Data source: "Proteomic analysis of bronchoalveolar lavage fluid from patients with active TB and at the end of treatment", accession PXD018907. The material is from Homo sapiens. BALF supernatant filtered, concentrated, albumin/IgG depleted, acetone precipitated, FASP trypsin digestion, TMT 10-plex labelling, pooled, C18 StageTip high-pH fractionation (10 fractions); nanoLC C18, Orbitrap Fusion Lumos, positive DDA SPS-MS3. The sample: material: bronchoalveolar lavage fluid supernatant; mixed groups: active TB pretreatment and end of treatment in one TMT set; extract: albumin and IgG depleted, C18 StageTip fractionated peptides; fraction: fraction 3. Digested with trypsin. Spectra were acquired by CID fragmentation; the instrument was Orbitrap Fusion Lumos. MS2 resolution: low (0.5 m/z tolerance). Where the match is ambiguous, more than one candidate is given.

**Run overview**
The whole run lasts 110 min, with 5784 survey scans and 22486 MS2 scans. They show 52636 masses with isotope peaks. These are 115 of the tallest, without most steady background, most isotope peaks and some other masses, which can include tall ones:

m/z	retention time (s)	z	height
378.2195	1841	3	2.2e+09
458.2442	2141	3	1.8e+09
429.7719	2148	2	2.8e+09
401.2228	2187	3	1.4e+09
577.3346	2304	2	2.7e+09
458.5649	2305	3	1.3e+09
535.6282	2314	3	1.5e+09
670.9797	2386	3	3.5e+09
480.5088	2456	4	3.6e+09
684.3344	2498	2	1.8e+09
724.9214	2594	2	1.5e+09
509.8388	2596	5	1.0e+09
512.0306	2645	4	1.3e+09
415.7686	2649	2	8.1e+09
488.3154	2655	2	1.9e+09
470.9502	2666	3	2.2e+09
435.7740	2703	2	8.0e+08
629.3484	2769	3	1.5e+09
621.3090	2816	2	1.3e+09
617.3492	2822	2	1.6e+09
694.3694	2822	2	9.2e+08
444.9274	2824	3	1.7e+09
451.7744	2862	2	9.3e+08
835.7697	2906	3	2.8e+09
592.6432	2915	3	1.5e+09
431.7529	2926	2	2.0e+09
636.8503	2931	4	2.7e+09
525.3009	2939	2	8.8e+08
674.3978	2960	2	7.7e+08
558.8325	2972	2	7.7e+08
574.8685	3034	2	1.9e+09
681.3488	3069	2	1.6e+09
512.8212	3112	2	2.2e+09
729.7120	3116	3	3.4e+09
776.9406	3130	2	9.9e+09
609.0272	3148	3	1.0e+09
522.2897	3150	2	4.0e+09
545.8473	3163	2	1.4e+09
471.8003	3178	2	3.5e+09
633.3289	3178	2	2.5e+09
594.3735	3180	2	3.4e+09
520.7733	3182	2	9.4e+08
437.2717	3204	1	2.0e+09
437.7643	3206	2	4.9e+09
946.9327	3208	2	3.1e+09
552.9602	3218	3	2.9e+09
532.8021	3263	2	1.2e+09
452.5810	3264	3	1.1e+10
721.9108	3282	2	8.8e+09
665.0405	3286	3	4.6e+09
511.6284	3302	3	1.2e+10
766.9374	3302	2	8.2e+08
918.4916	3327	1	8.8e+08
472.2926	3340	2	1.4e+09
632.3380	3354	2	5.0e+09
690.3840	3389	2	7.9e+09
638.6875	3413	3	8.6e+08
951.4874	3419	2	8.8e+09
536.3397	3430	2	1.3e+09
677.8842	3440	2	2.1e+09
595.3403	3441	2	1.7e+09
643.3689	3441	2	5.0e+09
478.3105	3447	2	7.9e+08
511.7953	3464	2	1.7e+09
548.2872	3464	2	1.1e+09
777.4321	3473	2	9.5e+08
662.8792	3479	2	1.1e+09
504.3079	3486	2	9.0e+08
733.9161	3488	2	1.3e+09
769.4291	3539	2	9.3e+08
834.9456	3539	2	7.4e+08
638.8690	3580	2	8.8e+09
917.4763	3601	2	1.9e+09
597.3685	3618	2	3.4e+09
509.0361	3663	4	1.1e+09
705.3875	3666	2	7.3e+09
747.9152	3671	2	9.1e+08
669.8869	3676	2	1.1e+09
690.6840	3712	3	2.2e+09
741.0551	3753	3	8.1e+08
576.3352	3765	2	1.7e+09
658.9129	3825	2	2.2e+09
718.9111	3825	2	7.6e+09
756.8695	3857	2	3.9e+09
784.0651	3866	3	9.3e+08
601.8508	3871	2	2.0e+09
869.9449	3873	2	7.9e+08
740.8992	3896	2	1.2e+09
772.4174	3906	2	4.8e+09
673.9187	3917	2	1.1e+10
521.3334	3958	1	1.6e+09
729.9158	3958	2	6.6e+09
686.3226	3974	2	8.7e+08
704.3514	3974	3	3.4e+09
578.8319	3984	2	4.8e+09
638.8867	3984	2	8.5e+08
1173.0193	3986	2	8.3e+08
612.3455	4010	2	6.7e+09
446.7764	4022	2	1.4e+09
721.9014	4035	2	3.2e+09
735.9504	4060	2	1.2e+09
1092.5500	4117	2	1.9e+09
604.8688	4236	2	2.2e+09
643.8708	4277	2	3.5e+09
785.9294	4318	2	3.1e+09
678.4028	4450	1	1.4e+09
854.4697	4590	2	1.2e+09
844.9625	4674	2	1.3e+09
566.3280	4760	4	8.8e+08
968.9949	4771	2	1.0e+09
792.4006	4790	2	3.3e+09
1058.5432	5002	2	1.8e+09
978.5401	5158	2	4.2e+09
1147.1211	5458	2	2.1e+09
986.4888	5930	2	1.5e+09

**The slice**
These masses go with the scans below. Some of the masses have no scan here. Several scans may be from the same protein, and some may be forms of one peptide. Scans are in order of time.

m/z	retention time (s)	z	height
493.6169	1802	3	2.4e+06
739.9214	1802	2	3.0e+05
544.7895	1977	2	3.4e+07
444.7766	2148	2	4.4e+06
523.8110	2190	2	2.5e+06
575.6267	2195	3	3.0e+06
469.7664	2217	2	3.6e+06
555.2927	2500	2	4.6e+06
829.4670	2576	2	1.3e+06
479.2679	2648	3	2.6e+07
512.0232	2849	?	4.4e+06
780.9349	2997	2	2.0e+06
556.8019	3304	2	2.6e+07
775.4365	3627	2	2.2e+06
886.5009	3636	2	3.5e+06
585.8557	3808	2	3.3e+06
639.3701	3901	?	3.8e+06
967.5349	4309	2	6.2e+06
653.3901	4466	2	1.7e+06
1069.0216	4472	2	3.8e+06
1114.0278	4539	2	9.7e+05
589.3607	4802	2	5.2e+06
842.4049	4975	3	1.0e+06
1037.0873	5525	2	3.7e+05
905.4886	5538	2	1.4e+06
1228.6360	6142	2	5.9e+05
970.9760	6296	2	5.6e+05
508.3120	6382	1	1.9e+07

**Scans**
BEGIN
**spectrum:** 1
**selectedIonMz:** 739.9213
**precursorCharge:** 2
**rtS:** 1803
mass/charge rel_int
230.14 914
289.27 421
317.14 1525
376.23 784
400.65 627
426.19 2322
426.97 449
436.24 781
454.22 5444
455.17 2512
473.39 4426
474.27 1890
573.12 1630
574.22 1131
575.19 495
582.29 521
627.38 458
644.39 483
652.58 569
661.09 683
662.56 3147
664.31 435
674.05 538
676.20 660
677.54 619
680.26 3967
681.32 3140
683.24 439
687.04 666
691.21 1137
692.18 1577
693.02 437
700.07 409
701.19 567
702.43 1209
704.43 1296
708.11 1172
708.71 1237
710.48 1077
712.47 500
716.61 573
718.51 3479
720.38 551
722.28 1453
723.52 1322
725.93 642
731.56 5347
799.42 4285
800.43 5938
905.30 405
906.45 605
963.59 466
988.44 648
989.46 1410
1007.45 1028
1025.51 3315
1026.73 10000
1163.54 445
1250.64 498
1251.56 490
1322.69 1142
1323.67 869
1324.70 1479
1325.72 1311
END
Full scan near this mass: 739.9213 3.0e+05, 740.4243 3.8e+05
Plausible peptides:
1. (+229.16)-SHPEPQTPK(+229.16) (confident)
From: Trans-Golgi network integral membrane protein 2 (TGOLN2, O43493)
Interpreted peaks:
- y1 +K(+229.16), 376.23
- y2 +P, 473.39
- y4 +QT, 702.43
- y5 +P, 799.42
- y7 +PE, 1025.51
- b1 +(+229.16)-S, 317.14
- b2 +H, 454.22
- b4 +PE, 680.26
- b6 +PQ, 905.30
- y7-H2O, 1007.45
- b2-H2O, 436.24
- b7-H2O, 988.44
- b7-NH3, 989.46
- a1, 289.27
- a2, 426.19
- y2 M+1, 474.27

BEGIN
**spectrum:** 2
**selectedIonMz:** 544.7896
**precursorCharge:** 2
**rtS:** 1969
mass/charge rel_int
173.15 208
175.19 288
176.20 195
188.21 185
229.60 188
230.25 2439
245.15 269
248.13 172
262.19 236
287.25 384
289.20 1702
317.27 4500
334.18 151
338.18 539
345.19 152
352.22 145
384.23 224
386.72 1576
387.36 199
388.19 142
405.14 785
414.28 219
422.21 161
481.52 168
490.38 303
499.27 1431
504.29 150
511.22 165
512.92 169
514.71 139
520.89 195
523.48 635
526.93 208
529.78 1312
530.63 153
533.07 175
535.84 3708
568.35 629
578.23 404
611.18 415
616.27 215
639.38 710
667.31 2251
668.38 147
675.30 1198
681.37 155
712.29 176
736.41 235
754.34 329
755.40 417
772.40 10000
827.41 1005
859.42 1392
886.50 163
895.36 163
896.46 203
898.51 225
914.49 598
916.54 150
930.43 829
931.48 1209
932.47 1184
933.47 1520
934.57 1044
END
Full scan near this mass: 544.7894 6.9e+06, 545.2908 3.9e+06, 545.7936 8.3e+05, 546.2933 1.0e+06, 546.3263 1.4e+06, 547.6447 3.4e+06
Plausible peptides:
1. (+229.16)-SPPGVC(+57.02)SR (confident)
From: Alpha-2-antiplasmin (SERPINF2, P08697)
Interpreted peaks:
- y1 +R, 175.19
- y2 +S, 262.19
- y3 +C(+57.02), 422.21
- y5 +GV, 578.23
- y6 +P, 675.30
- y6^2, 338.18
- y7 +P, 772.40
- y7^2, 386.72
- b1 +(+229.16)-S, 317.27
- b2 +P, 414.28
- b4 +PG, 568.35
- b5 +V, 667.31
- b6 +C(+57.02), 827.41
- b7 +S, 914.49
- y2-NH3, 245.15
- y3-NH3, 405.14
- y7-H2O, 754.34
- y7-NH3, 755.40
- b7-H2O, 896.46
- a1, 289.20
- a5, 639.38
- precursor-H2O^2, 535.84
- b5 M+1, 668.38

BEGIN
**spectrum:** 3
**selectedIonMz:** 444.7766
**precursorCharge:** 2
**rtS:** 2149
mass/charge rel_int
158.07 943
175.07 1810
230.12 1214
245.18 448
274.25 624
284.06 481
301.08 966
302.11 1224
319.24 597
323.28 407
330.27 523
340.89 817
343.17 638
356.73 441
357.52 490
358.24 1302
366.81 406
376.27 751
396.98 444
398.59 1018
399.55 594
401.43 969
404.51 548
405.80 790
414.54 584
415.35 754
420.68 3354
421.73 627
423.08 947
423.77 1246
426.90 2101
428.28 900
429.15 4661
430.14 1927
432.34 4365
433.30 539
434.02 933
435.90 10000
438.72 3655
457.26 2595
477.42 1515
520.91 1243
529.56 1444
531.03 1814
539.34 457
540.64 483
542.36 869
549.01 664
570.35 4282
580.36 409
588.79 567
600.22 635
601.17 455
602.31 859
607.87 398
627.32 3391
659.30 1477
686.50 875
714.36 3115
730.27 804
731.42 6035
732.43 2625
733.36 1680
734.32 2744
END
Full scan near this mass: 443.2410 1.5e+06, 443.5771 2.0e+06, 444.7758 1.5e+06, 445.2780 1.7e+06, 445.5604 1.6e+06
Plausible peptides:
1. (+229.16)-GAVLGSR (confident)
From: Sulfhydryl oxidase 1 (QSOX1, O00391)
Interpreted peaks:
- y1 +R, 175.07
- y3 +GS, 319.24
- y4 +L, 432.34
- y6 +AV, 602.31
- b2 +(+229.16)-GA, 358.24
- b3 +V, 457.26
- b4 +L, 570.35
- b5 +G, 627.32
- b6 +S, 714.36
- y1-NH3, 158.07
- y2-NH3, 245.18
- y3-H2O, 301.08
- a2, 330.27
- a3, 429.15
- a4, 542.36
- y3-NH3 or y6^2, 302.11
- precursor-H2O^2, 435.90
- y4 M+1, 433.30

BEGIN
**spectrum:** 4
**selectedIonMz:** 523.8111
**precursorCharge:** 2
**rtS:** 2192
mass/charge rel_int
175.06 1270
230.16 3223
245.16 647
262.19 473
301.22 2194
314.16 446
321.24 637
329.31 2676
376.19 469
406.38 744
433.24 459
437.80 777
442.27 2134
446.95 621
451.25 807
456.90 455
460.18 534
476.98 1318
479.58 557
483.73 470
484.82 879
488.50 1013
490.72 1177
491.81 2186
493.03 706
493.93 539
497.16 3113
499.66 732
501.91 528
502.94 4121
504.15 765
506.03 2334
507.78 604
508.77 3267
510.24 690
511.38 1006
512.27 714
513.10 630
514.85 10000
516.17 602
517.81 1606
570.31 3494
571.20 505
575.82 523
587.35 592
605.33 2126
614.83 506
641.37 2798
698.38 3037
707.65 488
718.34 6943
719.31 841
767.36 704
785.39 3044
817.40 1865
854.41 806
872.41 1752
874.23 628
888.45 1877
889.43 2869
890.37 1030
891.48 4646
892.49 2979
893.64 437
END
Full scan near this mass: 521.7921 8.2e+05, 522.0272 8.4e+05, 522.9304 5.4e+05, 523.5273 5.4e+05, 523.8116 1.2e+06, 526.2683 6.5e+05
Plausible peptides:
1. (+229.16)-VLQAGSSR (confident)
From: Angiotensin-converting enzyme (ACE, P12821)
Interpreted peaks:
- y1 +R, 175.06
- y2 +S, 262.19
- y6, 605.33
- y7 +L, 718.34
- b1 +(+229.16)-V, 329.31
- b2 +L, 442.27
- b3 +Q, 570.31
- b4 +A, 641.37
- b5 +G, 698.38
- b6 +S, 785.39
- b7 +S, 872.41
- y2-NH3, 245.16
- y5-NH3, 460.18
- b6-H2O, 767.36
- b7-H2O, 854.41
- a1, 301.22
- precursor-H2O^2, 514.85
- b3 M+1, 571.20
- y7 M+1, 719.31

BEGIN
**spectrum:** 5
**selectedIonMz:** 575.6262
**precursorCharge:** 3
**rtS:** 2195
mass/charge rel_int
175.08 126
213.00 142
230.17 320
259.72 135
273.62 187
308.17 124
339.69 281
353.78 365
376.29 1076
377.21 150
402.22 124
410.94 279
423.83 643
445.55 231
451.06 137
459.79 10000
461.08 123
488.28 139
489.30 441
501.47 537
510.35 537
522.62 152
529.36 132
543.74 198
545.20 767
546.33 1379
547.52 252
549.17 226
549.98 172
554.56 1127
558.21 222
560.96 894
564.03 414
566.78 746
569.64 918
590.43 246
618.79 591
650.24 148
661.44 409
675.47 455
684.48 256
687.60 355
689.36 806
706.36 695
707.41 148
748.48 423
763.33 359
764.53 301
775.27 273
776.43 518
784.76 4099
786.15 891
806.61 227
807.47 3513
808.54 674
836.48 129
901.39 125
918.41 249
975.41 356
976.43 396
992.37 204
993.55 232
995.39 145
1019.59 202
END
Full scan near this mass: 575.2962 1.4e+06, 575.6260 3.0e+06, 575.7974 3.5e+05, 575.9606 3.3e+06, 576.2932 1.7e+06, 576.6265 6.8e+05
Plausible peptides:
1. (+229.16)-RC(+57.02)C(+57.02)PDTC(+57.02)GIK(+229.16) (confident)
From: Antileukoproteinase (SLPI, P03973)
Interpreted peaks:
- y1 +K(+229.16), 376.29
- y2 +I, 489.30
- y5 +TC(+57.02)G, 807.47
- b5, 918.41
- b5^2, 459.79
- b8^2 +TC(+57.02)G, 618.79
- b9^2 +I, 675.47
- b2 or y3, 546.33
- b3-NH3 or y4-NH3, 689.36
- precursor-H2O^3, 569.64
- y1 M+1, 377.21
- y5 M+1, 808.54

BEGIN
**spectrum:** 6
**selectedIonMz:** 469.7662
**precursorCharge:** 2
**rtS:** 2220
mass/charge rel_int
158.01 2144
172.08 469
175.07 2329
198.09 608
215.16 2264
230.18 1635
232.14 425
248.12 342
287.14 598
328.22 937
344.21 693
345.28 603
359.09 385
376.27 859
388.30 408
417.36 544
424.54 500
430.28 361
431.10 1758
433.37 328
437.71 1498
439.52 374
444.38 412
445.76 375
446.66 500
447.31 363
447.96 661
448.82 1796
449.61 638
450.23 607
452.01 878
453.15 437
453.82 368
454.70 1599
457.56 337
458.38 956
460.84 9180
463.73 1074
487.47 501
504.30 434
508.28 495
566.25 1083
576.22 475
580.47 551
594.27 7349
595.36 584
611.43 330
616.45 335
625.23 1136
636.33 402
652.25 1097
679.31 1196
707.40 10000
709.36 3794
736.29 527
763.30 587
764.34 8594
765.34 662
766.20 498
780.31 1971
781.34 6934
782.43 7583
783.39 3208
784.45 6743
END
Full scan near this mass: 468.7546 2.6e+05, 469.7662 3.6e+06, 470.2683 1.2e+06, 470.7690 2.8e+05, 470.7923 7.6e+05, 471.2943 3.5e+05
Plausible peptides:
1. (+229.16)-GGSYLGR (confident)
From: Sulfhydryl oxidase 1 (QSOX1, O00391)
Interpreted peaks:
- y1 +R, 175.07
- y2 +G, 232.14
- y4 +YL, 508.28
- y6 +GS, 652.25
- b1 +(+229.16)-G, 287.14
- b2 +G, 344.21
- b3 +S, 431.10
- b4 +Y, 594.27
- b5 +L, 707.40
- b6 +G, 764.34
- y1-NH3, 158.01
- y3-NH3, 328.22
- b4-H2O, 576.22
- a4, 566.25
- a5, 679.31
- precursor-H2O^2, 460.84
- b6 M+1, 765.34

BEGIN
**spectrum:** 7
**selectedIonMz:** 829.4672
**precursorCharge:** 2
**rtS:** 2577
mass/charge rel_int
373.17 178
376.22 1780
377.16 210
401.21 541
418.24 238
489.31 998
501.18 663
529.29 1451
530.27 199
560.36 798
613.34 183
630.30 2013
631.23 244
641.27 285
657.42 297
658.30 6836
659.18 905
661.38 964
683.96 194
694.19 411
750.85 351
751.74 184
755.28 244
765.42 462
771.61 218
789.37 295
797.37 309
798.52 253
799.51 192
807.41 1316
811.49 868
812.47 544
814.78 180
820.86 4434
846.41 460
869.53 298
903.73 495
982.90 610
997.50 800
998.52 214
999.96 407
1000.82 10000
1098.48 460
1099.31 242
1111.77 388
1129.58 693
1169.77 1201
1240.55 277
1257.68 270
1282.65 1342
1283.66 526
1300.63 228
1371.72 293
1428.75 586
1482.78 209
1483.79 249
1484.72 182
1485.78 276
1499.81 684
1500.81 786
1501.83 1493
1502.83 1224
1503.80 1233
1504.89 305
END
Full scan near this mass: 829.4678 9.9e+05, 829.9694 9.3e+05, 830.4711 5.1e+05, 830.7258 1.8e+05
Plausible peptides:
1. (+229.16)-GNQEPGGQTALK(+229.16) (confident)
From: Alpha-2-antiplasmin (SERPINF2, P08697)
Interpreted peaks:
- y1 +K(+229.16), 376.22
- y2 +L, 489.31
- y3 +A, 560.36
- y4 +T, 661.38
- y5 +Q, 789.37
- y6 +G, 846.41
- y8 +PG, 1000.82
- y9 +E, 1129.58
- y10 +Q, 1257.68
- y11 +N, 1371.72
- b2 +(+229.16)-GN, 401.21
- b3 +Q, 529.29
- b4 +E, 658.30
- b5 +P, 755.28
- b7 +GG, 869.53
- b8 +Q, 997.50
- b9 +T, 1098.48
- b11 +AL, 1282.65
- b4-NH3, 641.27
- a2, 373.17
- a3, 501.18
- a4, 630.30
- precursor-H2O^2, 820.86
- y1 M+1, 377.16
- b3 M+1, 530.27
- b4 M+1, 659.18
- b8 M+1, 998.52
- b9 M+1, 1099.31
- b11 M+1, 1283.66

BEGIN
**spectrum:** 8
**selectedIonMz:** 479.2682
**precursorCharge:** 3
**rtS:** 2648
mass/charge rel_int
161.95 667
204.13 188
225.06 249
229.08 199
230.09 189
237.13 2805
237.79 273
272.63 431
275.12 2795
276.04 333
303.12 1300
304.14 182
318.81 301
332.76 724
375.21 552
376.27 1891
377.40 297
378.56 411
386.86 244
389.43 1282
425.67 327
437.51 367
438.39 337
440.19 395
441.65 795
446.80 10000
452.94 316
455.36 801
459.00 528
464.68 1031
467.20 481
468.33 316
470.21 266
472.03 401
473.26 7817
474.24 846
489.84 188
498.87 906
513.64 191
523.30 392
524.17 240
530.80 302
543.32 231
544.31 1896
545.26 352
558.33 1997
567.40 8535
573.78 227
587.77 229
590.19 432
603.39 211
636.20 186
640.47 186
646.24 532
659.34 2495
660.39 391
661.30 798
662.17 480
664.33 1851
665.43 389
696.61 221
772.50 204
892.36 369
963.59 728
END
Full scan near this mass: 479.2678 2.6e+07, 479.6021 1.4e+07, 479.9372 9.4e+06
Plausible peptides:
1. RRAC(+57.02)NHPAPK(+229.16) (likely)
From: Properdin (CFP, P27918), if the peptide is right
Interpreted peaks:
- y1 +K(+229.16), 376.27
- y2 +P, 473.26
- y2^2, 237.13
- b8, 963.59
- b9^2 +P, 530.80
- y2-H2O, 455.36
- y6^2 or b7^2, 446.80
- y3 or b4, 544.31
- y1 M+1, 377.40
- y2 M+1, 474.24

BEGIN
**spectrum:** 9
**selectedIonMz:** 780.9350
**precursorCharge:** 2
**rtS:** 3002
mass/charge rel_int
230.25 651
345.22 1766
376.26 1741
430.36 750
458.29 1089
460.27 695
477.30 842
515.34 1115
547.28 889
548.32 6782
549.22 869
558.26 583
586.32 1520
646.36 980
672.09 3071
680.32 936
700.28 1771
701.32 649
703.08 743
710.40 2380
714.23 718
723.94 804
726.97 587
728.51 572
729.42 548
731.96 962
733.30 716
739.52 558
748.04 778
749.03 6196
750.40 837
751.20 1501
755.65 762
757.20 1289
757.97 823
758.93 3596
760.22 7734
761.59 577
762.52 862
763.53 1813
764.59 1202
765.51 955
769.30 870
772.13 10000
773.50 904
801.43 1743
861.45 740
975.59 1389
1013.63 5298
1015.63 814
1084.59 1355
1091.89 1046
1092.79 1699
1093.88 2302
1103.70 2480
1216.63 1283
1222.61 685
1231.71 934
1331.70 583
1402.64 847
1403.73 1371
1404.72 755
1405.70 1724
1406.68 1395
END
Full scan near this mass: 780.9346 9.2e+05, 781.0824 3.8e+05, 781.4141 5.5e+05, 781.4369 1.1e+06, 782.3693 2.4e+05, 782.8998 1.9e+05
Plausible peptides:
1. (+229.16)-DIGANTPDATK(+229.16) (confident)
From: N-acetylmuramoyl-L-alanine amidase (PGLYRP2, Q96PD5)
Interpreted peaks:
- y1 +K(+229.16), 376.26
- y2 +T, 477.30
- y3 +A, 548.32
- y6 +TPD, 861.45
- y7 +N, 975.59
- y9 +GA, 1103.70
- y10 +I, 1216.63
- b1 +(+229.16)-D, 345.22
- b2 +I, 458.29
- b3 +G, 515.34
- b4 +A, 586.32
- b5 +N, 700.28
- b6 +T, 801.43
- b8 +PD, 1013.63
- b9 +A, 1084.59
- y2-NH3, 460.27
- y4-NH3, 646.36
- a2, 430.36
- a4, 558.26
- precursor-H2O^2, 772.13
- y3 M+1, 549.22
- b5 M+1, 701.32

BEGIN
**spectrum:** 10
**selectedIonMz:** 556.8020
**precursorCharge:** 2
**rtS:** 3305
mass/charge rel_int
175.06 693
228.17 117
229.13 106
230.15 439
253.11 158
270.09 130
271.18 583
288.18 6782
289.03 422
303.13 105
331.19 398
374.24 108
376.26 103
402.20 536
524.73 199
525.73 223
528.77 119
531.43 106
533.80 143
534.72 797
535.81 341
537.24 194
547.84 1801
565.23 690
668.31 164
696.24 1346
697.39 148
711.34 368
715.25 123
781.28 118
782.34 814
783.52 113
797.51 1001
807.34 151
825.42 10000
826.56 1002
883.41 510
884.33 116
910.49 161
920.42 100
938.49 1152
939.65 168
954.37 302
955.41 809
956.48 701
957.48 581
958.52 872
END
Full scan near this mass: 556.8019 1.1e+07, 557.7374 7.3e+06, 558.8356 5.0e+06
Plausible peptides:
1. (+229.16)-TAYMELR (confident)
From: Immunoglobulin heavy variable 1-18 (IGHV1-18, A0A0C4DH31)
Interpreted peaks:
- y1 +R, 175.06
- y2 +L, 288.18
- y5 +YME, 711.34
- y6 +A, 782.34
- b1 +(+229.16)-T, 331.19
- b2 +A, 402.20
- b3 +Y, 565.23
- b4 +M, 696.24
- b5 +E, 825.42
- b6 +L, 938.49
- y2-NH3, 271.18
- precursor-H2O^2, 547.84
- b4 M+1, 697.39
- y6 M+1, 783.52
- b5 M+1, 826.56
- b6 M+1, 939.65

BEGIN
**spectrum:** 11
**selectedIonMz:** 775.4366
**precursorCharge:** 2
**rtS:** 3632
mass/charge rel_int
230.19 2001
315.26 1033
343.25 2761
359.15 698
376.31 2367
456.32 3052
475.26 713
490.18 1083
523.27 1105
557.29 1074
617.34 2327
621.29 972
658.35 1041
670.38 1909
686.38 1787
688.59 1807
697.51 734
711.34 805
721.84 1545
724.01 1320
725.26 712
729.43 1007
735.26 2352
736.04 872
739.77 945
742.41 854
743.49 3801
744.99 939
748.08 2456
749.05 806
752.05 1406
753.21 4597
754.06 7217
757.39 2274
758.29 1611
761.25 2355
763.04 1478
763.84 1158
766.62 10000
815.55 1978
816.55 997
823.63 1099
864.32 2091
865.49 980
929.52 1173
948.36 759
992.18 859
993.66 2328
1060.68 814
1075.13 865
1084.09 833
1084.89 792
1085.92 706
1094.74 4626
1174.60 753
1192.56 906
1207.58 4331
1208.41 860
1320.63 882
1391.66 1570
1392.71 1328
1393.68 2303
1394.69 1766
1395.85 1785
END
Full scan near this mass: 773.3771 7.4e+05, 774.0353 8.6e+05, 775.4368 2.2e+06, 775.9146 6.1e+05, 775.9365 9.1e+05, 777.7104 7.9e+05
Plausible peptides:
1. (+229.16)-IITEENMNK(+229.16) (confident)
From: Complement factor H-related protein 3 (CFHR3, Q02985) (or a close relative)
Interpreted peaks:
- y1 +K(+229.16), 376.31
- y2 +N, 490.18
- y3 +M, 621.29
- y4 +N, 735.26
- y5 +E, 864.32
- y6 +E, 993.66
- y7 +T, 1094.74
- y8 +I, 1207.58
- b1 +(+229.16)-I, 343.25
- b2 +I, 456.32
- b3 +T, 557.29
- b4 +E, 686.38
- b5 +E, 815.55
- b6 +N, 929.52
- b7 +M, 1060.68
- b8 +N, 1174.60
- y1-NH3, 359.15
- a1, 315.26
- precursor-H2O^2, 766.62
- b5 M+1, 816.55
- y5 M+1, 865.49
- y8 M+1, 1208.41

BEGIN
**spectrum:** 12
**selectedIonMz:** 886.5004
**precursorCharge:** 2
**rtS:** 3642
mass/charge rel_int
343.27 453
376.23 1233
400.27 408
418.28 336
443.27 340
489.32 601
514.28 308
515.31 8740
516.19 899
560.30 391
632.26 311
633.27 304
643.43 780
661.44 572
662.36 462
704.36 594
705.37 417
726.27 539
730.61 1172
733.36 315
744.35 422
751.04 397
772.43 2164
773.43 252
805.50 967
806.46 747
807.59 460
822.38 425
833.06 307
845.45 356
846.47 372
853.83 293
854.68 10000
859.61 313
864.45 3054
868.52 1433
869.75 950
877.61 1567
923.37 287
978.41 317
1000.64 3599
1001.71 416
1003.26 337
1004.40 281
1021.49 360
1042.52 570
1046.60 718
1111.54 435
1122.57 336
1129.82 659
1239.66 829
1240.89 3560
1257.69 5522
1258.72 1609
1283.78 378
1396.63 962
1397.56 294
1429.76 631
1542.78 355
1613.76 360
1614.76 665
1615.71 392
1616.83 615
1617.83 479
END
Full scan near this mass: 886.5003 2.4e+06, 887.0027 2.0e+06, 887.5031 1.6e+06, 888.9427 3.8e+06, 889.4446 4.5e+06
Compared with scan 7, the neutral mass is about 114.07 Da heavier. Recurring here: that scan's y1, y2, y3, y4, y6, y8 and y10. Moved by the same mass: scan 7's b2 to 515.31 (b3 here), b4 to 772.43 (b5 here), b8 to 1111.54 (b9 here), b11 to 1396.63 (b12 here).
Plausible peptides:
1. (+229.16)-LGN(+0.98)QEPGGQTALK(+229.16) (likely)
2. (+229.16)-LGNQ(+0.98)EPGGQTALK(+229.16) (unlikely)
From: Alpha-2-antiplasmin (SERPINF2, P08697)
Interpreted peaks (first sequence):
- y1 +K(+229.16), 376.23
- y2 +L, 489.32
- y3 +A, 560.30
- y4 +T, 661.44
- y6 +GQ, 846.47
- y8 +PG, 1000.64
- y10 +QE, 1257.69
- y12 +GN(+0.98), 1429.76
- b1 +(+229.16)-L, 343.27
- b2 +G, 400.27
- b3 +N(+0.98), 515.31
- b5 +QE, 772.43
- b9, 1111.54
- b11 +TA, 1283.78
- b12 +L, 1396.63
- y10-H2O, 1239.66
- a5, 744.35
- precursor-H2O^2, 877.61
- b3 M+1, 516.19
- b5 M+1, 773.43
- y8 M+1, 1001.71
- y10 M+1, 1258.72
- b12 M+1, 1397.56

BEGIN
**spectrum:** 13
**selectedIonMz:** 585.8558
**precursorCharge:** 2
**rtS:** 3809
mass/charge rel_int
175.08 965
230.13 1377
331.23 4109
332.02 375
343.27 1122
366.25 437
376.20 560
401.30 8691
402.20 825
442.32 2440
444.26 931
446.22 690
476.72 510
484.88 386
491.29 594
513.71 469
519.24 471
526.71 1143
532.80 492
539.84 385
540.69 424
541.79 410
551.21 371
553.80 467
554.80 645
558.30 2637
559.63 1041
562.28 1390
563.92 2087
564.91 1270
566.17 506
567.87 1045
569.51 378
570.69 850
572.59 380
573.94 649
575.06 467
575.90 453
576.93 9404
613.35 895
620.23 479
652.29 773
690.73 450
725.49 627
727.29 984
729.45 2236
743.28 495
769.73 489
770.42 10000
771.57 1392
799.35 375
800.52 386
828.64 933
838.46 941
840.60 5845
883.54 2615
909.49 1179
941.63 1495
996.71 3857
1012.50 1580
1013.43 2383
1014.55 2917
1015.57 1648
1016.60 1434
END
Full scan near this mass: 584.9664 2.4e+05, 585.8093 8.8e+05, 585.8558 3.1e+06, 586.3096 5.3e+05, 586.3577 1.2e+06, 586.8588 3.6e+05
Plausible peptides:
1. (+229.16)-TLNPDLIR (confident)
From: Aminopeptidase N (ANPEP, P15144)
Interpreted peaks:
- y1 +R, 175.08
- y3 +LI, 401.30
- y5 +PD, 613.35
- y6 +N, 727.29
- y7 +L, 840.60
- b1 +(+229.16)-T, 331.23
- b2 +L, 444.26
- b3 +N, 558.30
- b5 +PD, 770.42
- b6 +L, 883.54
- b7 +I, 996.71
- precursor-H2O^2, 576.93
- y3 M+1, 402.20
- b5 M+1, 771.57

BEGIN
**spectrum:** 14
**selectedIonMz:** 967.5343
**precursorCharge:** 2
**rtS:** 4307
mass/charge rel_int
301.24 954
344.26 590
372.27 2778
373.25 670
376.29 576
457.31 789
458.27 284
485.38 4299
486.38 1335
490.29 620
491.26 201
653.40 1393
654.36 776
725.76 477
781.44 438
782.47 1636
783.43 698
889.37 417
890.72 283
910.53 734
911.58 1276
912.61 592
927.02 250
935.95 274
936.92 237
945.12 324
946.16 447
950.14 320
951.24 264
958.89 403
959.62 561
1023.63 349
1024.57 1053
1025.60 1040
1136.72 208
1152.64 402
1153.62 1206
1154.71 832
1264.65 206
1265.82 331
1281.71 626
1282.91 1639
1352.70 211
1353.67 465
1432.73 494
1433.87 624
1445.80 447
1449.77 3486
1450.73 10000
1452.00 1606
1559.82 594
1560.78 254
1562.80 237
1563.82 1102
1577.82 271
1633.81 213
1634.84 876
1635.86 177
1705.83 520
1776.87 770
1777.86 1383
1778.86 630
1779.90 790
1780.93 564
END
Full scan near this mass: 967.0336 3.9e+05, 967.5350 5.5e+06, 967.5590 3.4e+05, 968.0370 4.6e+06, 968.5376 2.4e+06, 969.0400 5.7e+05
Plausible peptides:
1. (+229.16)-AALPAQELEEYNK(+229.16) (confident)
From: Angiotensin-converting enzyme (ACE, P12821)
Interpreted peaks:
- y1 +K(+229.16), 376.29
- y2 +N, 490.29
- y4 +EY, 782.47
- y5 +E, 911.58
- y6 +L, 1024.57
- y7 +E, 1153.62
- y9 +AQ, 1352.70
- y10 +P, 1449.77
- y11 +L, 1562.80
- y12 +A, 1633.81
- b1 +(+229.16)-A, 301.24
- b2 +A, 372.27
- b3 +L, 485.38
- b6 +PAQ, 781.44
- b7 +E, 910.53
- b8 +L, 1023.63
- b9 +E, 1152.64
- y10-NH3, 1432.73
- a2, 344.26
- a3, 457.31
- y3 or b5, 653.40
- b2 M+1, 373.25
- b3 M+1, 486.38
- y2 M+1, 491.26
- y4 M+1, 783.43
- y5 M+1, 912.61
- y7 M+1, 1154.71

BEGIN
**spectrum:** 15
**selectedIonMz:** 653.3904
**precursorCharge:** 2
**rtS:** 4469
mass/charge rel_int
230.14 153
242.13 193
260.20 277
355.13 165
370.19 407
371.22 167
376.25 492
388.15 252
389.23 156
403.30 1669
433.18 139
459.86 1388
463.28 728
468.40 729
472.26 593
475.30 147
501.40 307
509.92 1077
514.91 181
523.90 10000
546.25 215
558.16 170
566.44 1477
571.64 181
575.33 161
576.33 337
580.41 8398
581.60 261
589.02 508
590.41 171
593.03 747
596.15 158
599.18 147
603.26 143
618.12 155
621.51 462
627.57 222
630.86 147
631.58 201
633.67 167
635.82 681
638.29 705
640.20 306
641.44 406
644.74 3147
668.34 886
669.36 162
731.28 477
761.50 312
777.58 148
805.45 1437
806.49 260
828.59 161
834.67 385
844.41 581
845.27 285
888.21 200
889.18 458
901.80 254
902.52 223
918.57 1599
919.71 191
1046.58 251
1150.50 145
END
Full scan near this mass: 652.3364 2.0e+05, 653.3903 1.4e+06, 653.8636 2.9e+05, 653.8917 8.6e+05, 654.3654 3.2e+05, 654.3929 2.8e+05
Plausible peptides:
1. (+229.16)-LEPVHLQLQ (confident)
From: N-acetylmuramoyl-L-alanine amidase (PGLYRP2, Q96PD5)
Interpreted peaks:
- y2 +LQ, 260.20
- y3 +Q, 388.15
- y4 +L, 501.40
- y5 +H, 638.29
- b2 +(+229.16)-LE, 472.26
- b4 +PV, 668.34
- b5 +H, 805.45
- b5^2, 403.30
- b6 +L, 918.57
- b6^2, 459.86
- b7 +Q, 1046.58
- b7^2, 523.90
- b8^2 +L, 580.41
- y3-H2O, 370.19
- precursor-H2O^2, 644.74
- b4 M+1, 669.36
- b5 M+1, 806.49
- b6 M+1, 919.71

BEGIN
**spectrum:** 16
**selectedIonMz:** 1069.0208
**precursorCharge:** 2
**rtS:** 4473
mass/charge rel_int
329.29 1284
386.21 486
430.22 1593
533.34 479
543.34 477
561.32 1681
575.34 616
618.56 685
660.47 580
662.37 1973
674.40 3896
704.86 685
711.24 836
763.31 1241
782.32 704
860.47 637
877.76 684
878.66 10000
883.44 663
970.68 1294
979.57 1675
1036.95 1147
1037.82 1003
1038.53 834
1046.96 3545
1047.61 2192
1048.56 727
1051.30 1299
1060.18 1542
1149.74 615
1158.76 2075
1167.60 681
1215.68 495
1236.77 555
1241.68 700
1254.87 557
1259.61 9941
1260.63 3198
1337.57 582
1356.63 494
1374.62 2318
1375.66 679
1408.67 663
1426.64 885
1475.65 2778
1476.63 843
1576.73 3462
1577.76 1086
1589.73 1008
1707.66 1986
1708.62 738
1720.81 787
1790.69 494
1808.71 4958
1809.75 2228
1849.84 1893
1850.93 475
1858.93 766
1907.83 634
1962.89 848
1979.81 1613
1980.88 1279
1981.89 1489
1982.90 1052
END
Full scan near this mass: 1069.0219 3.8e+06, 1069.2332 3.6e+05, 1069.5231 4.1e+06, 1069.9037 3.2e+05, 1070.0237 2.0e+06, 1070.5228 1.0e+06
Compared with scan 10, this peptide measures about 1024.44 Da heavier. The peaks in common include scan 10's y5 and y6. Shifted by that mass: scan 10's b2 to 1426.64 (b12 here), b3 to 1589.73 (b13 here), b4 to 1720.81 (b14 here), b5 to 1849.84 (b15 here), b6 to 1962.89 (b16 here).
Plausible peptides:
1. (+229.16)-VTMTTDTSTSTAYMELR (confident)
From: Immunoglobulin heavy variable 1-18 (IGHV1-18, A0A0C4DH31)
Interpreted peaks:
- y5, 711.24
- y6 +A, 782.32
- y7 +T, 883.44
- y11, 1259.61
- y12 +D, 1374.62
- y13 +T, 1475.65
- y14 +T, 1576.73
- y15 +M, 1707.66
- y16 +T, 1808.71
- b1 +(+229.16)-V, 329.29
- b2 +T, 430.22
- b3 +M, 561.32
- b4 +T, 662.37
- b5 +T, 763.31
- b6 +D, 878.66
- b7 +T, 979.57
- b9 +ST, 1167.60
- b12 +STA, 1426.64
- b13 +Y, 1589.73
- b14 +M, 1720.81
- b15 +E, 1849.84
- b16 +L, 1962.89
- y11-H2O, 1241.68
- y12-H2O, 1356.63
- y16-H2O, 1790.69
- b3-H2O, 543.34
- b6-H2O, 860.47
- b11-H2O, 1337.57
- b12-H2O, 1408.67
- a3, 533.34
- a8, 1038.53
- precursor-H2O^2, 1060.18
- y11 M+1, 1260.63
- y12 M+1, 1375.66
- y13 M+1, 1476.63
- y14 M+1, 1577.76
- y15 M+1, 1708.62
- y16 M+1, 1809.75
- b15 M+1, 1850.93

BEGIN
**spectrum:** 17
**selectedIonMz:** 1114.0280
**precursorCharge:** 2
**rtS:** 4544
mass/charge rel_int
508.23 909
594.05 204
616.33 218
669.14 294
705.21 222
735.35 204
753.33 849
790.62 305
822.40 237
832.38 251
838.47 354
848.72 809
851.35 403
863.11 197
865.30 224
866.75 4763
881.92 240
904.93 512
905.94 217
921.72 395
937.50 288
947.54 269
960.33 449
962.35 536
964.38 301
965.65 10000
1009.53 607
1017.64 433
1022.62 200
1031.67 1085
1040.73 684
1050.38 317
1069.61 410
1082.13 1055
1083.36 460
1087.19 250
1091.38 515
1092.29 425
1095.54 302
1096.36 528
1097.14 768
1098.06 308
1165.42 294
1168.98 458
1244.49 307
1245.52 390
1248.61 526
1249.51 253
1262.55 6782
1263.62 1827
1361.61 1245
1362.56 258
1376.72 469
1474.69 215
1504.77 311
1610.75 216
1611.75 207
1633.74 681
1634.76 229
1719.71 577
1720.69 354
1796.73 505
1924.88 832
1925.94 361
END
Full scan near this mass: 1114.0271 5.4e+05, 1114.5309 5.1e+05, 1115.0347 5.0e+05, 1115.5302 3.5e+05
Plausible peptides:
1. (+229.16)-YDGSTIVPGEQGAEYQHF (confident)
From: Coactosin-like protein (COTL1, Q14019)
Interpreted peaks:
- y7, 851.35
- y10 +GEQ, 1165.42
- y11 +P, 1262.55
- y12 +V, 1361.61
- y13 +I, 1474.69
- y16 +GST, 1719.71
- b2 +(+229.16)-YD, 508.23
- b5 +GST, 753.33
- b7 +IV, 965.65
- b10 +PGE, 1248.61
- b11 +Q, 1376.72
- b13 +GA, 1504.77
- b14 +E, 1633.74
- b15 +Y, 1796.73
- b16 +Q, 1924.88
- b17^2 +H, 1031.67
- y5-H2O, 705.21
- y8-NH3, 962.35
- y9-NH3, 1091.38
- y11-H2O, 1244.49
- y11-NH3, 1245.52
- b5-H2O, 735.35
- b7-H2O, 947.54
- a6, 838.47
- a7, 937.50
- y9-NH3 M+1, 1092.29
- b10 M+1, 1249.51
- y11 M+1, 1263.62
- y12 M+1, 1362.56
- b14 M+1, 1634.76
- y16 M+1, 1720.69
- b16 M+1, 1925.94

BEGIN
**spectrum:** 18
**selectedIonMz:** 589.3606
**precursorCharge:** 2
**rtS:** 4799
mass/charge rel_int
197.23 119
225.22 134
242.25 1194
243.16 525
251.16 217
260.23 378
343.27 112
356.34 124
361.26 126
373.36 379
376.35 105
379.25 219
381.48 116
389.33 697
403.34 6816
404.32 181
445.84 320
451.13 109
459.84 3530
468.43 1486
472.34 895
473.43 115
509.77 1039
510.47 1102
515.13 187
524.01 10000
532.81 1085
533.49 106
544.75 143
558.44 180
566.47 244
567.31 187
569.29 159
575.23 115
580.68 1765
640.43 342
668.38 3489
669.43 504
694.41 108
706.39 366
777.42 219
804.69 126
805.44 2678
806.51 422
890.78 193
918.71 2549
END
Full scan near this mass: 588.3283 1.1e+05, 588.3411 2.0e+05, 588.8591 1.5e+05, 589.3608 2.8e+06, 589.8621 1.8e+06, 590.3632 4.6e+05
Compared with scan 15, the neutral mass is about 128.06 Da lighter. Recurring here: scan 15's b2, b4, b5, b5^2, b6, b6^2 and b7^2. Shifted by that mass: that scan's y3 to 260.23 (y2 here), y4 to 373.36 (y3 here), y5 to 510.47 (y4 here).
Plausible peptides:
1. (+229.16)-LEPVHLQL (confident)
From: N-acetylmuramoyl-L-alanine amidase (PGLYRP2, Q96PD5)
Interpreted peaks:
- y2 +QL, 260.23
- y3 +L, 373.36
- y4 +H, 510.47
- y6 +PV, 706.39
- b2 +(+229.16)-LE, 472.34
- b4 +PV, 668.38
- b5 +H, 805.44
- b5^2, 403.34
- b6 +L, 918.71
- b6^2, 459.84
- b7^2 +Q, 524.01
- y2-H2O, 242.25
- a4, 640.43
- a5, 777.42
- precursor-H2O^2, 580.68
- b2 M+1, 473.43
- b4 M+1, 669.43
- b5 M+1, 806.51

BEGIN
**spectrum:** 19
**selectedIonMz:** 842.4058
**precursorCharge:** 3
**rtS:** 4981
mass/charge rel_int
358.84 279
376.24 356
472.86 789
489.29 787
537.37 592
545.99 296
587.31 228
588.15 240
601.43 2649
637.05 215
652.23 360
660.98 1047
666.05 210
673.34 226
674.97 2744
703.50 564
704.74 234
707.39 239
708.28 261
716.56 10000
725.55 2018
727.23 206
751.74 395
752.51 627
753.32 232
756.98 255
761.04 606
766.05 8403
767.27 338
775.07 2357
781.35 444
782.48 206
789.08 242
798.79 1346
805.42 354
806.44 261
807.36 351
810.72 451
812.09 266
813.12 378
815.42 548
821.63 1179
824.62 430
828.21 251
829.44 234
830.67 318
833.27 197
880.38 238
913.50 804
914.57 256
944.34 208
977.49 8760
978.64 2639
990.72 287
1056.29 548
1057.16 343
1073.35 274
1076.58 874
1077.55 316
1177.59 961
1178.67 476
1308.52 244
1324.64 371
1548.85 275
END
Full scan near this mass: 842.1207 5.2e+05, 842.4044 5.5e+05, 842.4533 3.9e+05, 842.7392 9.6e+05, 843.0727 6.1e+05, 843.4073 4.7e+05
Plausible peptides:
1. (+229.16)-DSFHLDEQFTVPVEM(+15.99)MQAR (possible)
2. (+229.16)-DSFHLDEQFTVPVEMM(+15.99)QAR (possible)
From: Alpha-2-antiplasmin (SERPINF2, P08697)
Interpreted peaks (first sequence):
- y5, 652.23
- y6 +E, 781.35
- y7 +V, 880.38
- y8 +P, 977.49
- y8^2, 489.29
- y9 +V, 1076.58
- y10 +T, 1177.59
- y11 +F, 1324.64
- b4^2, 358.84
- b6^2 +LD, 472.86
- b7^2 +E, 537.37
- b8^2 +Q, 601.43
- b9^2 +F, 674.97
- b10^2 +T, 725.55
- b11 +V, 1548.85
- b11^2, 775.07
- b11-H2O^2, 766.05
- b10-H2O^2 or b4, 716.56
- y8 M+1, 978.64
- y9 M+1, 1077.55
- y10 M+1, 1178.67

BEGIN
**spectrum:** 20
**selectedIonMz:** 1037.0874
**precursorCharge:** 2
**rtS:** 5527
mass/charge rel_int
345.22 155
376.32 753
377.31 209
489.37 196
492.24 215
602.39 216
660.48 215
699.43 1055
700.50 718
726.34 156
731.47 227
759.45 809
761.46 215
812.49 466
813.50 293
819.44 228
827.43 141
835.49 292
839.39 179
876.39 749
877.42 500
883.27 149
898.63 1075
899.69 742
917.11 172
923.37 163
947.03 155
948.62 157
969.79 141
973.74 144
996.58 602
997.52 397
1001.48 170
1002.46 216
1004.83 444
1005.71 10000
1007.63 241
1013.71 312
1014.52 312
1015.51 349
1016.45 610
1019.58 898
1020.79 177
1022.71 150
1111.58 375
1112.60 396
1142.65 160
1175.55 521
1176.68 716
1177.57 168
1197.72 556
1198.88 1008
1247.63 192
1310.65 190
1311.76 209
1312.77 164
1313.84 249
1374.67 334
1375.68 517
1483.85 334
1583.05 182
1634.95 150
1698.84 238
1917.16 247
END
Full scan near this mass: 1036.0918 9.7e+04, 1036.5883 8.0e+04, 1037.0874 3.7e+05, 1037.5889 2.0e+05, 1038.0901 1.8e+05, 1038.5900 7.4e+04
Plausible peptides:
1. (+229.16)-DM(+15.99)VGLDALDAQPLLK(+229.16) (confident)
From: Angiotensin-converting enzyme (ACE, P12821)
Interpreted peaks:
- y1 +K(+229.16), 376.32
- y2 +L, 489.37
- y3 +L, 602.39
- y4 +P, 699.43
- y6 +AQ, 898.63
- y7 +D, 1013.71
- y9 +AL, 1197.72
- b1 +(+229.16)-D, 345.22
- b2 +M(+15.99), 492.24
- b5 +VGL, 761.46
- b6 +D, 876.39
- b9 +ALD, 1175.55
- b11 +AQ, 1374.67
- y7-NH3, 996.58
- y1 M+1, 377.31
- b6 M+1, 877.42
- y6 M+1, 899.69
- y7-NH3 M+1, 997.52

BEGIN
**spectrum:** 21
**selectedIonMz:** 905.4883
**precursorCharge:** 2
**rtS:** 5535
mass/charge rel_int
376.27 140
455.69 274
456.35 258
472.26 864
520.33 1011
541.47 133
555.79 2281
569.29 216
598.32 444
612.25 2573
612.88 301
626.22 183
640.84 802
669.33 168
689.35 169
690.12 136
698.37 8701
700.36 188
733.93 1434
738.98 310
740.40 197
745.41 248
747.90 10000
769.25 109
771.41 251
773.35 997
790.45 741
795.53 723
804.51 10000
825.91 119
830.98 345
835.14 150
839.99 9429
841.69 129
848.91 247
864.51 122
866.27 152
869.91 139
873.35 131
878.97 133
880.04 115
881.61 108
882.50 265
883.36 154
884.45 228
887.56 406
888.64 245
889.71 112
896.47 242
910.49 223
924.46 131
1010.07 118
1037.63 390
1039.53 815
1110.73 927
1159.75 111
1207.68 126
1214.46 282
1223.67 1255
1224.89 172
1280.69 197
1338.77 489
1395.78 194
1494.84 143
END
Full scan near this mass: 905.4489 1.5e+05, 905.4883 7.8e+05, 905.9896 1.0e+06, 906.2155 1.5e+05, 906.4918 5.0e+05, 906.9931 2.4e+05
Plausible peptides:
1. (+229.16)-GANPGFHEAIGDVLAL (confident)
From: Angiotensin-converting enzyme (ACE, P12821)
Interpreted peaks:
- y8, 771.41
- y10 +HE, 1037.63
- y13 +PGF, 1338.77
- b3 +(+229.16)-GAN, 472.26
- b6 +PGF, 773.35
- b7 +H, 910.49
- b8 +E, 1039.53
- b8^2, 520.33
- b9 +A, 1110.73
- b9^2, 555.79
- b10 +I, 1223.67
- b11 +G, 1280.69
- b11^2, 640.84
- b12^2 +D, 698.37
- b13^2 +V, 747.90
- b14^2 +L, 804.51
- b15^2 +A, 839.99
- a5, 598.32
- a6, 745.41
- b10^2 or y12-H2O^2, 612.25
- precursor-H2O^2, 896.47

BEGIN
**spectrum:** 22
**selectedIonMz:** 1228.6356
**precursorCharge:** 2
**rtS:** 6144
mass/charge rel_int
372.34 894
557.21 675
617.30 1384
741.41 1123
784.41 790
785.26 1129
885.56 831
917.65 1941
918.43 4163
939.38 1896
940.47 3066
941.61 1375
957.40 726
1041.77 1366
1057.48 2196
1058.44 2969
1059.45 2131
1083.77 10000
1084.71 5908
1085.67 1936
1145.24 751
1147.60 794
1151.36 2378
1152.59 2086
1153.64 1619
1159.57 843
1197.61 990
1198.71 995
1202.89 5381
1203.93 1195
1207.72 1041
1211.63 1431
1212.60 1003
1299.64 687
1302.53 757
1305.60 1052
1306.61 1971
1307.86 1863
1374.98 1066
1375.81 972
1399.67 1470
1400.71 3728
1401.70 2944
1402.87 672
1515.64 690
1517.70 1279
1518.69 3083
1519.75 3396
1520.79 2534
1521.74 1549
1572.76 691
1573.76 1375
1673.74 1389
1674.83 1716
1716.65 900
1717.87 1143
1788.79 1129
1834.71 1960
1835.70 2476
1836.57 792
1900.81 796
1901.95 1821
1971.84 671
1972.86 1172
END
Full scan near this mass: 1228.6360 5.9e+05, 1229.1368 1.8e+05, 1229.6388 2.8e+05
Plausible peptides:
1. (+229.16)-AAPWETGDTFPDVVAIAPDVR (probable)
From: N-acetylmuramoyl-L-alanine amidase (PGLYRP2, Q96PD5)
Interpreted peaks:
- y5, 557.21
- y7 +AI, 741.41
- y9 +VV, 939.38
- y11 +PD, 1151.36
- y13 +TF, 1399.67
- b2 +(+229.16)-AA, 372.34
- b5 +PWE, 784.41
- b6 +T, 885.56
- b8 +GD, 1057.48
- b10 +TF, 1305.60
- b12 +PD, 1517.70

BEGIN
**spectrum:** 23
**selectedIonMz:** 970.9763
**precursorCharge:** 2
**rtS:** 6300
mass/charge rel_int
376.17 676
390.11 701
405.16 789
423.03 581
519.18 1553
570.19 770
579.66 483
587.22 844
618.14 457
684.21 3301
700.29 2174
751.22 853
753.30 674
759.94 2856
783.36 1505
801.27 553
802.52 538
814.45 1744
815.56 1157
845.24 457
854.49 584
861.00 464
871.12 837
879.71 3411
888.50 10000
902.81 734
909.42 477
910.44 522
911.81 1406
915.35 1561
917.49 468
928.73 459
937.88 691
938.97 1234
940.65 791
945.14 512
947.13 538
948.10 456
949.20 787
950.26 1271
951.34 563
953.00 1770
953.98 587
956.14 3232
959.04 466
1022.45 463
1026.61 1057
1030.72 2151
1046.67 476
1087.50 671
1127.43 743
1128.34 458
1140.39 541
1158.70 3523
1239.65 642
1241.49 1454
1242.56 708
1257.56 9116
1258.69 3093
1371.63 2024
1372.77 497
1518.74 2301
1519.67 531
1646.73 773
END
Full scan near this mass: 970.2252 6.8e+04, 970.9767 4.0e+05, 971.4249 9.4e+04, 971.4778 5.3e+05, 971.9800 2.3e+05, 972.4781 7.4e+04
Plausible peptides:
1. (+229.16)-ELDINTDGAVNFQEF (confident)
From: Protein S100-A8 (S100A8, P05109)
Interpreted peaks:
- y3 +QEF, 423.03
- y4 +F, 570.19
- y5 +N, 684.21
- y6 +V, 783.36
- y7 +A, 854.49
- y9 +DG, 1026.61
- y10 +T, 1127.43
- y11 +N, 1241.49
- b3 +(+229.16)-ELD, 587.22
- b4 +I, 700.29
- b5 +N, 814.45
- b6 +T, 915.35
- b7 +D, 1030.72
- b8 +G, 1087.50
- b9 +A, 1158.70
- b10 +V, 1257.56
- b11 +N, 1371.63
- b12 +F, 1518.74
- b13 +Q, 1646.73
- y3-H2O, 405.16
- b9-H2O, 1140.39
- b10-H2O, 1239.65
- b5 M+1, 815.56
- y10 M+1, 1128.34
- y11 M+1, 1242.56
- b10 M+1, 1258.69
- b11 M+1, 1372.77
- b12 M+1, 1519.67

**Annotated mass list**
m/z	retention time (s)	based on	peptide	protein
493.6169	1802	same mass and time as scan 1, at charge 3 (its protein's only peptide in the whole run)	(+229.16)-SHPEPQTPK(+229.16)	TGOLN2 (rests on one peptide)
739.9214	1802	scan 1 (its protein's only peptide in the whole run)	(+229.16)-SHPEPQTPK(+229.16)	TGOLN2 (rests on one peptide)
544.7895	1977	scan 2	(+229.16)-SPPGVC(+57.02)SR	SERPINF2
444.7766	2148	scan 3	(+229.16)-GAVLGSR	QSOX1
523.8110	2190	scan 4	(+229.16)-VLQAGSSR	ACE
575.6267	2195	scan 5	(+229.16)-RC(+57.02)C(+57.02)PDTC(+57.02)GIK(+229.16)	SLPI
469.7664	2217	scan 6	(+229.16)-GGSYLGR	QSOX1
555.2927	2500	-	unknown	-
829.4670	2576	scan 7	(+229.16)-GNQEPGGQTALK(+229.16)	SERPINF2
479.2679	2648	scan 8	RRAC(+57.02)NHPAPK(+229.16) (uncertain)	CFP, if the peptide is right
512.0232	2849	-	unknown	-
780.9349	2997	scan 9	(+229.16)-DIGANTPDATK(+229.16)	PGLYRP2
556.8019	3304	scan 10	(+229.16)-TAYMELR	IGHV1-18
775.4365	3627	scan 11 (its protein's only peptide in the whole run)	(+229.16)-IITEENMNK(+229.16)	CFHR3 (or a close relative) (rests on one peptide)
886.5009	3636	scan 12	(+229.16)-LGN(+0.98)QEPGGQTALK(+229.16) (site uncertain)	SERPINF2
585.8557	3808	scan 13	(+229.16)-TLNPDLIR	ANPEP
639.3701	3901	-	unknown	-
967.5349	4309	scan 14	(+229.16)-AALPAQELEEYNK(+229.16)	ACE
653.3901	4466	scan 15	(+229.16)-LEPVHLQLQ	PGLYRP2
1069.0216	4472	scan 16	(+229.16)-VTMTTDTSTSTAYMELR	IGHV1-18
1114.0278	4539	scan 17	(+229.16)-YDGSTIVPGEQGAEYQHF	COTL1
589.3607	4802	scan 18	(+229.16)-LEPVHLQL	PGLYRP2
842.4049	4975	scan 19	(+229.16)-DSFHLDEQFTVPVEM(+15.99)MQAR (site uncertain)	SERPINF2
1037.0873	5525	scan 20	(+229.16)-DM(+15.99)VGLDALDAQPLLK(+229.16)	ACE
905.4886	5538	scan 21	(+229.16)-GANPGFHEAIGDVLAL	ACE
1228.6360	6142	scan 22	(+229.16)-AAPWETGDTFPDVVAIAPDVR	PGLYRP2
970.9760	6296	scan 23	(+229.16)-ELDINTDGAVNFQEF	S100A8
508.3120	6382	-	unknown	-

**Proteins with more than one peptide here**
- Scans 2, 7, 12 and 19: 4 peptides of Alpha-2-antiplasmin (SERPINF2, P08697). These scans cover residues 52-72 and 253-271 of its 491 residues.
- Scans 3 and 6: 2 peptides of Sulfhydryl oxidase 1 (QSOX1, O00391). These scans cover residues 52-58 and 195-201 of its 747 residues.
- Scans 4, 14, 20 and 21: 4 peptides of Angiotensin-converting enzyme (ACE, P12821). These scans cover residues 411-426, 572-579, 587-601 and 730-742 of its 1306 residues.
- Scans 9, 15, 18 and 22: 4 peptides of N-acetylmuramoyl-L-alanine amidase (PGLYRP2, Q96PD5). These scans cover residues 146-166, 184-194 and 346-354 of its 576 residues.
- Scans 10 and 16: 2 peptides of Immunoglobulin heavy variable 1-18 (IGHV1-18, A0A0C4DH31). These scans cover residues 87-103 of its 117 residues.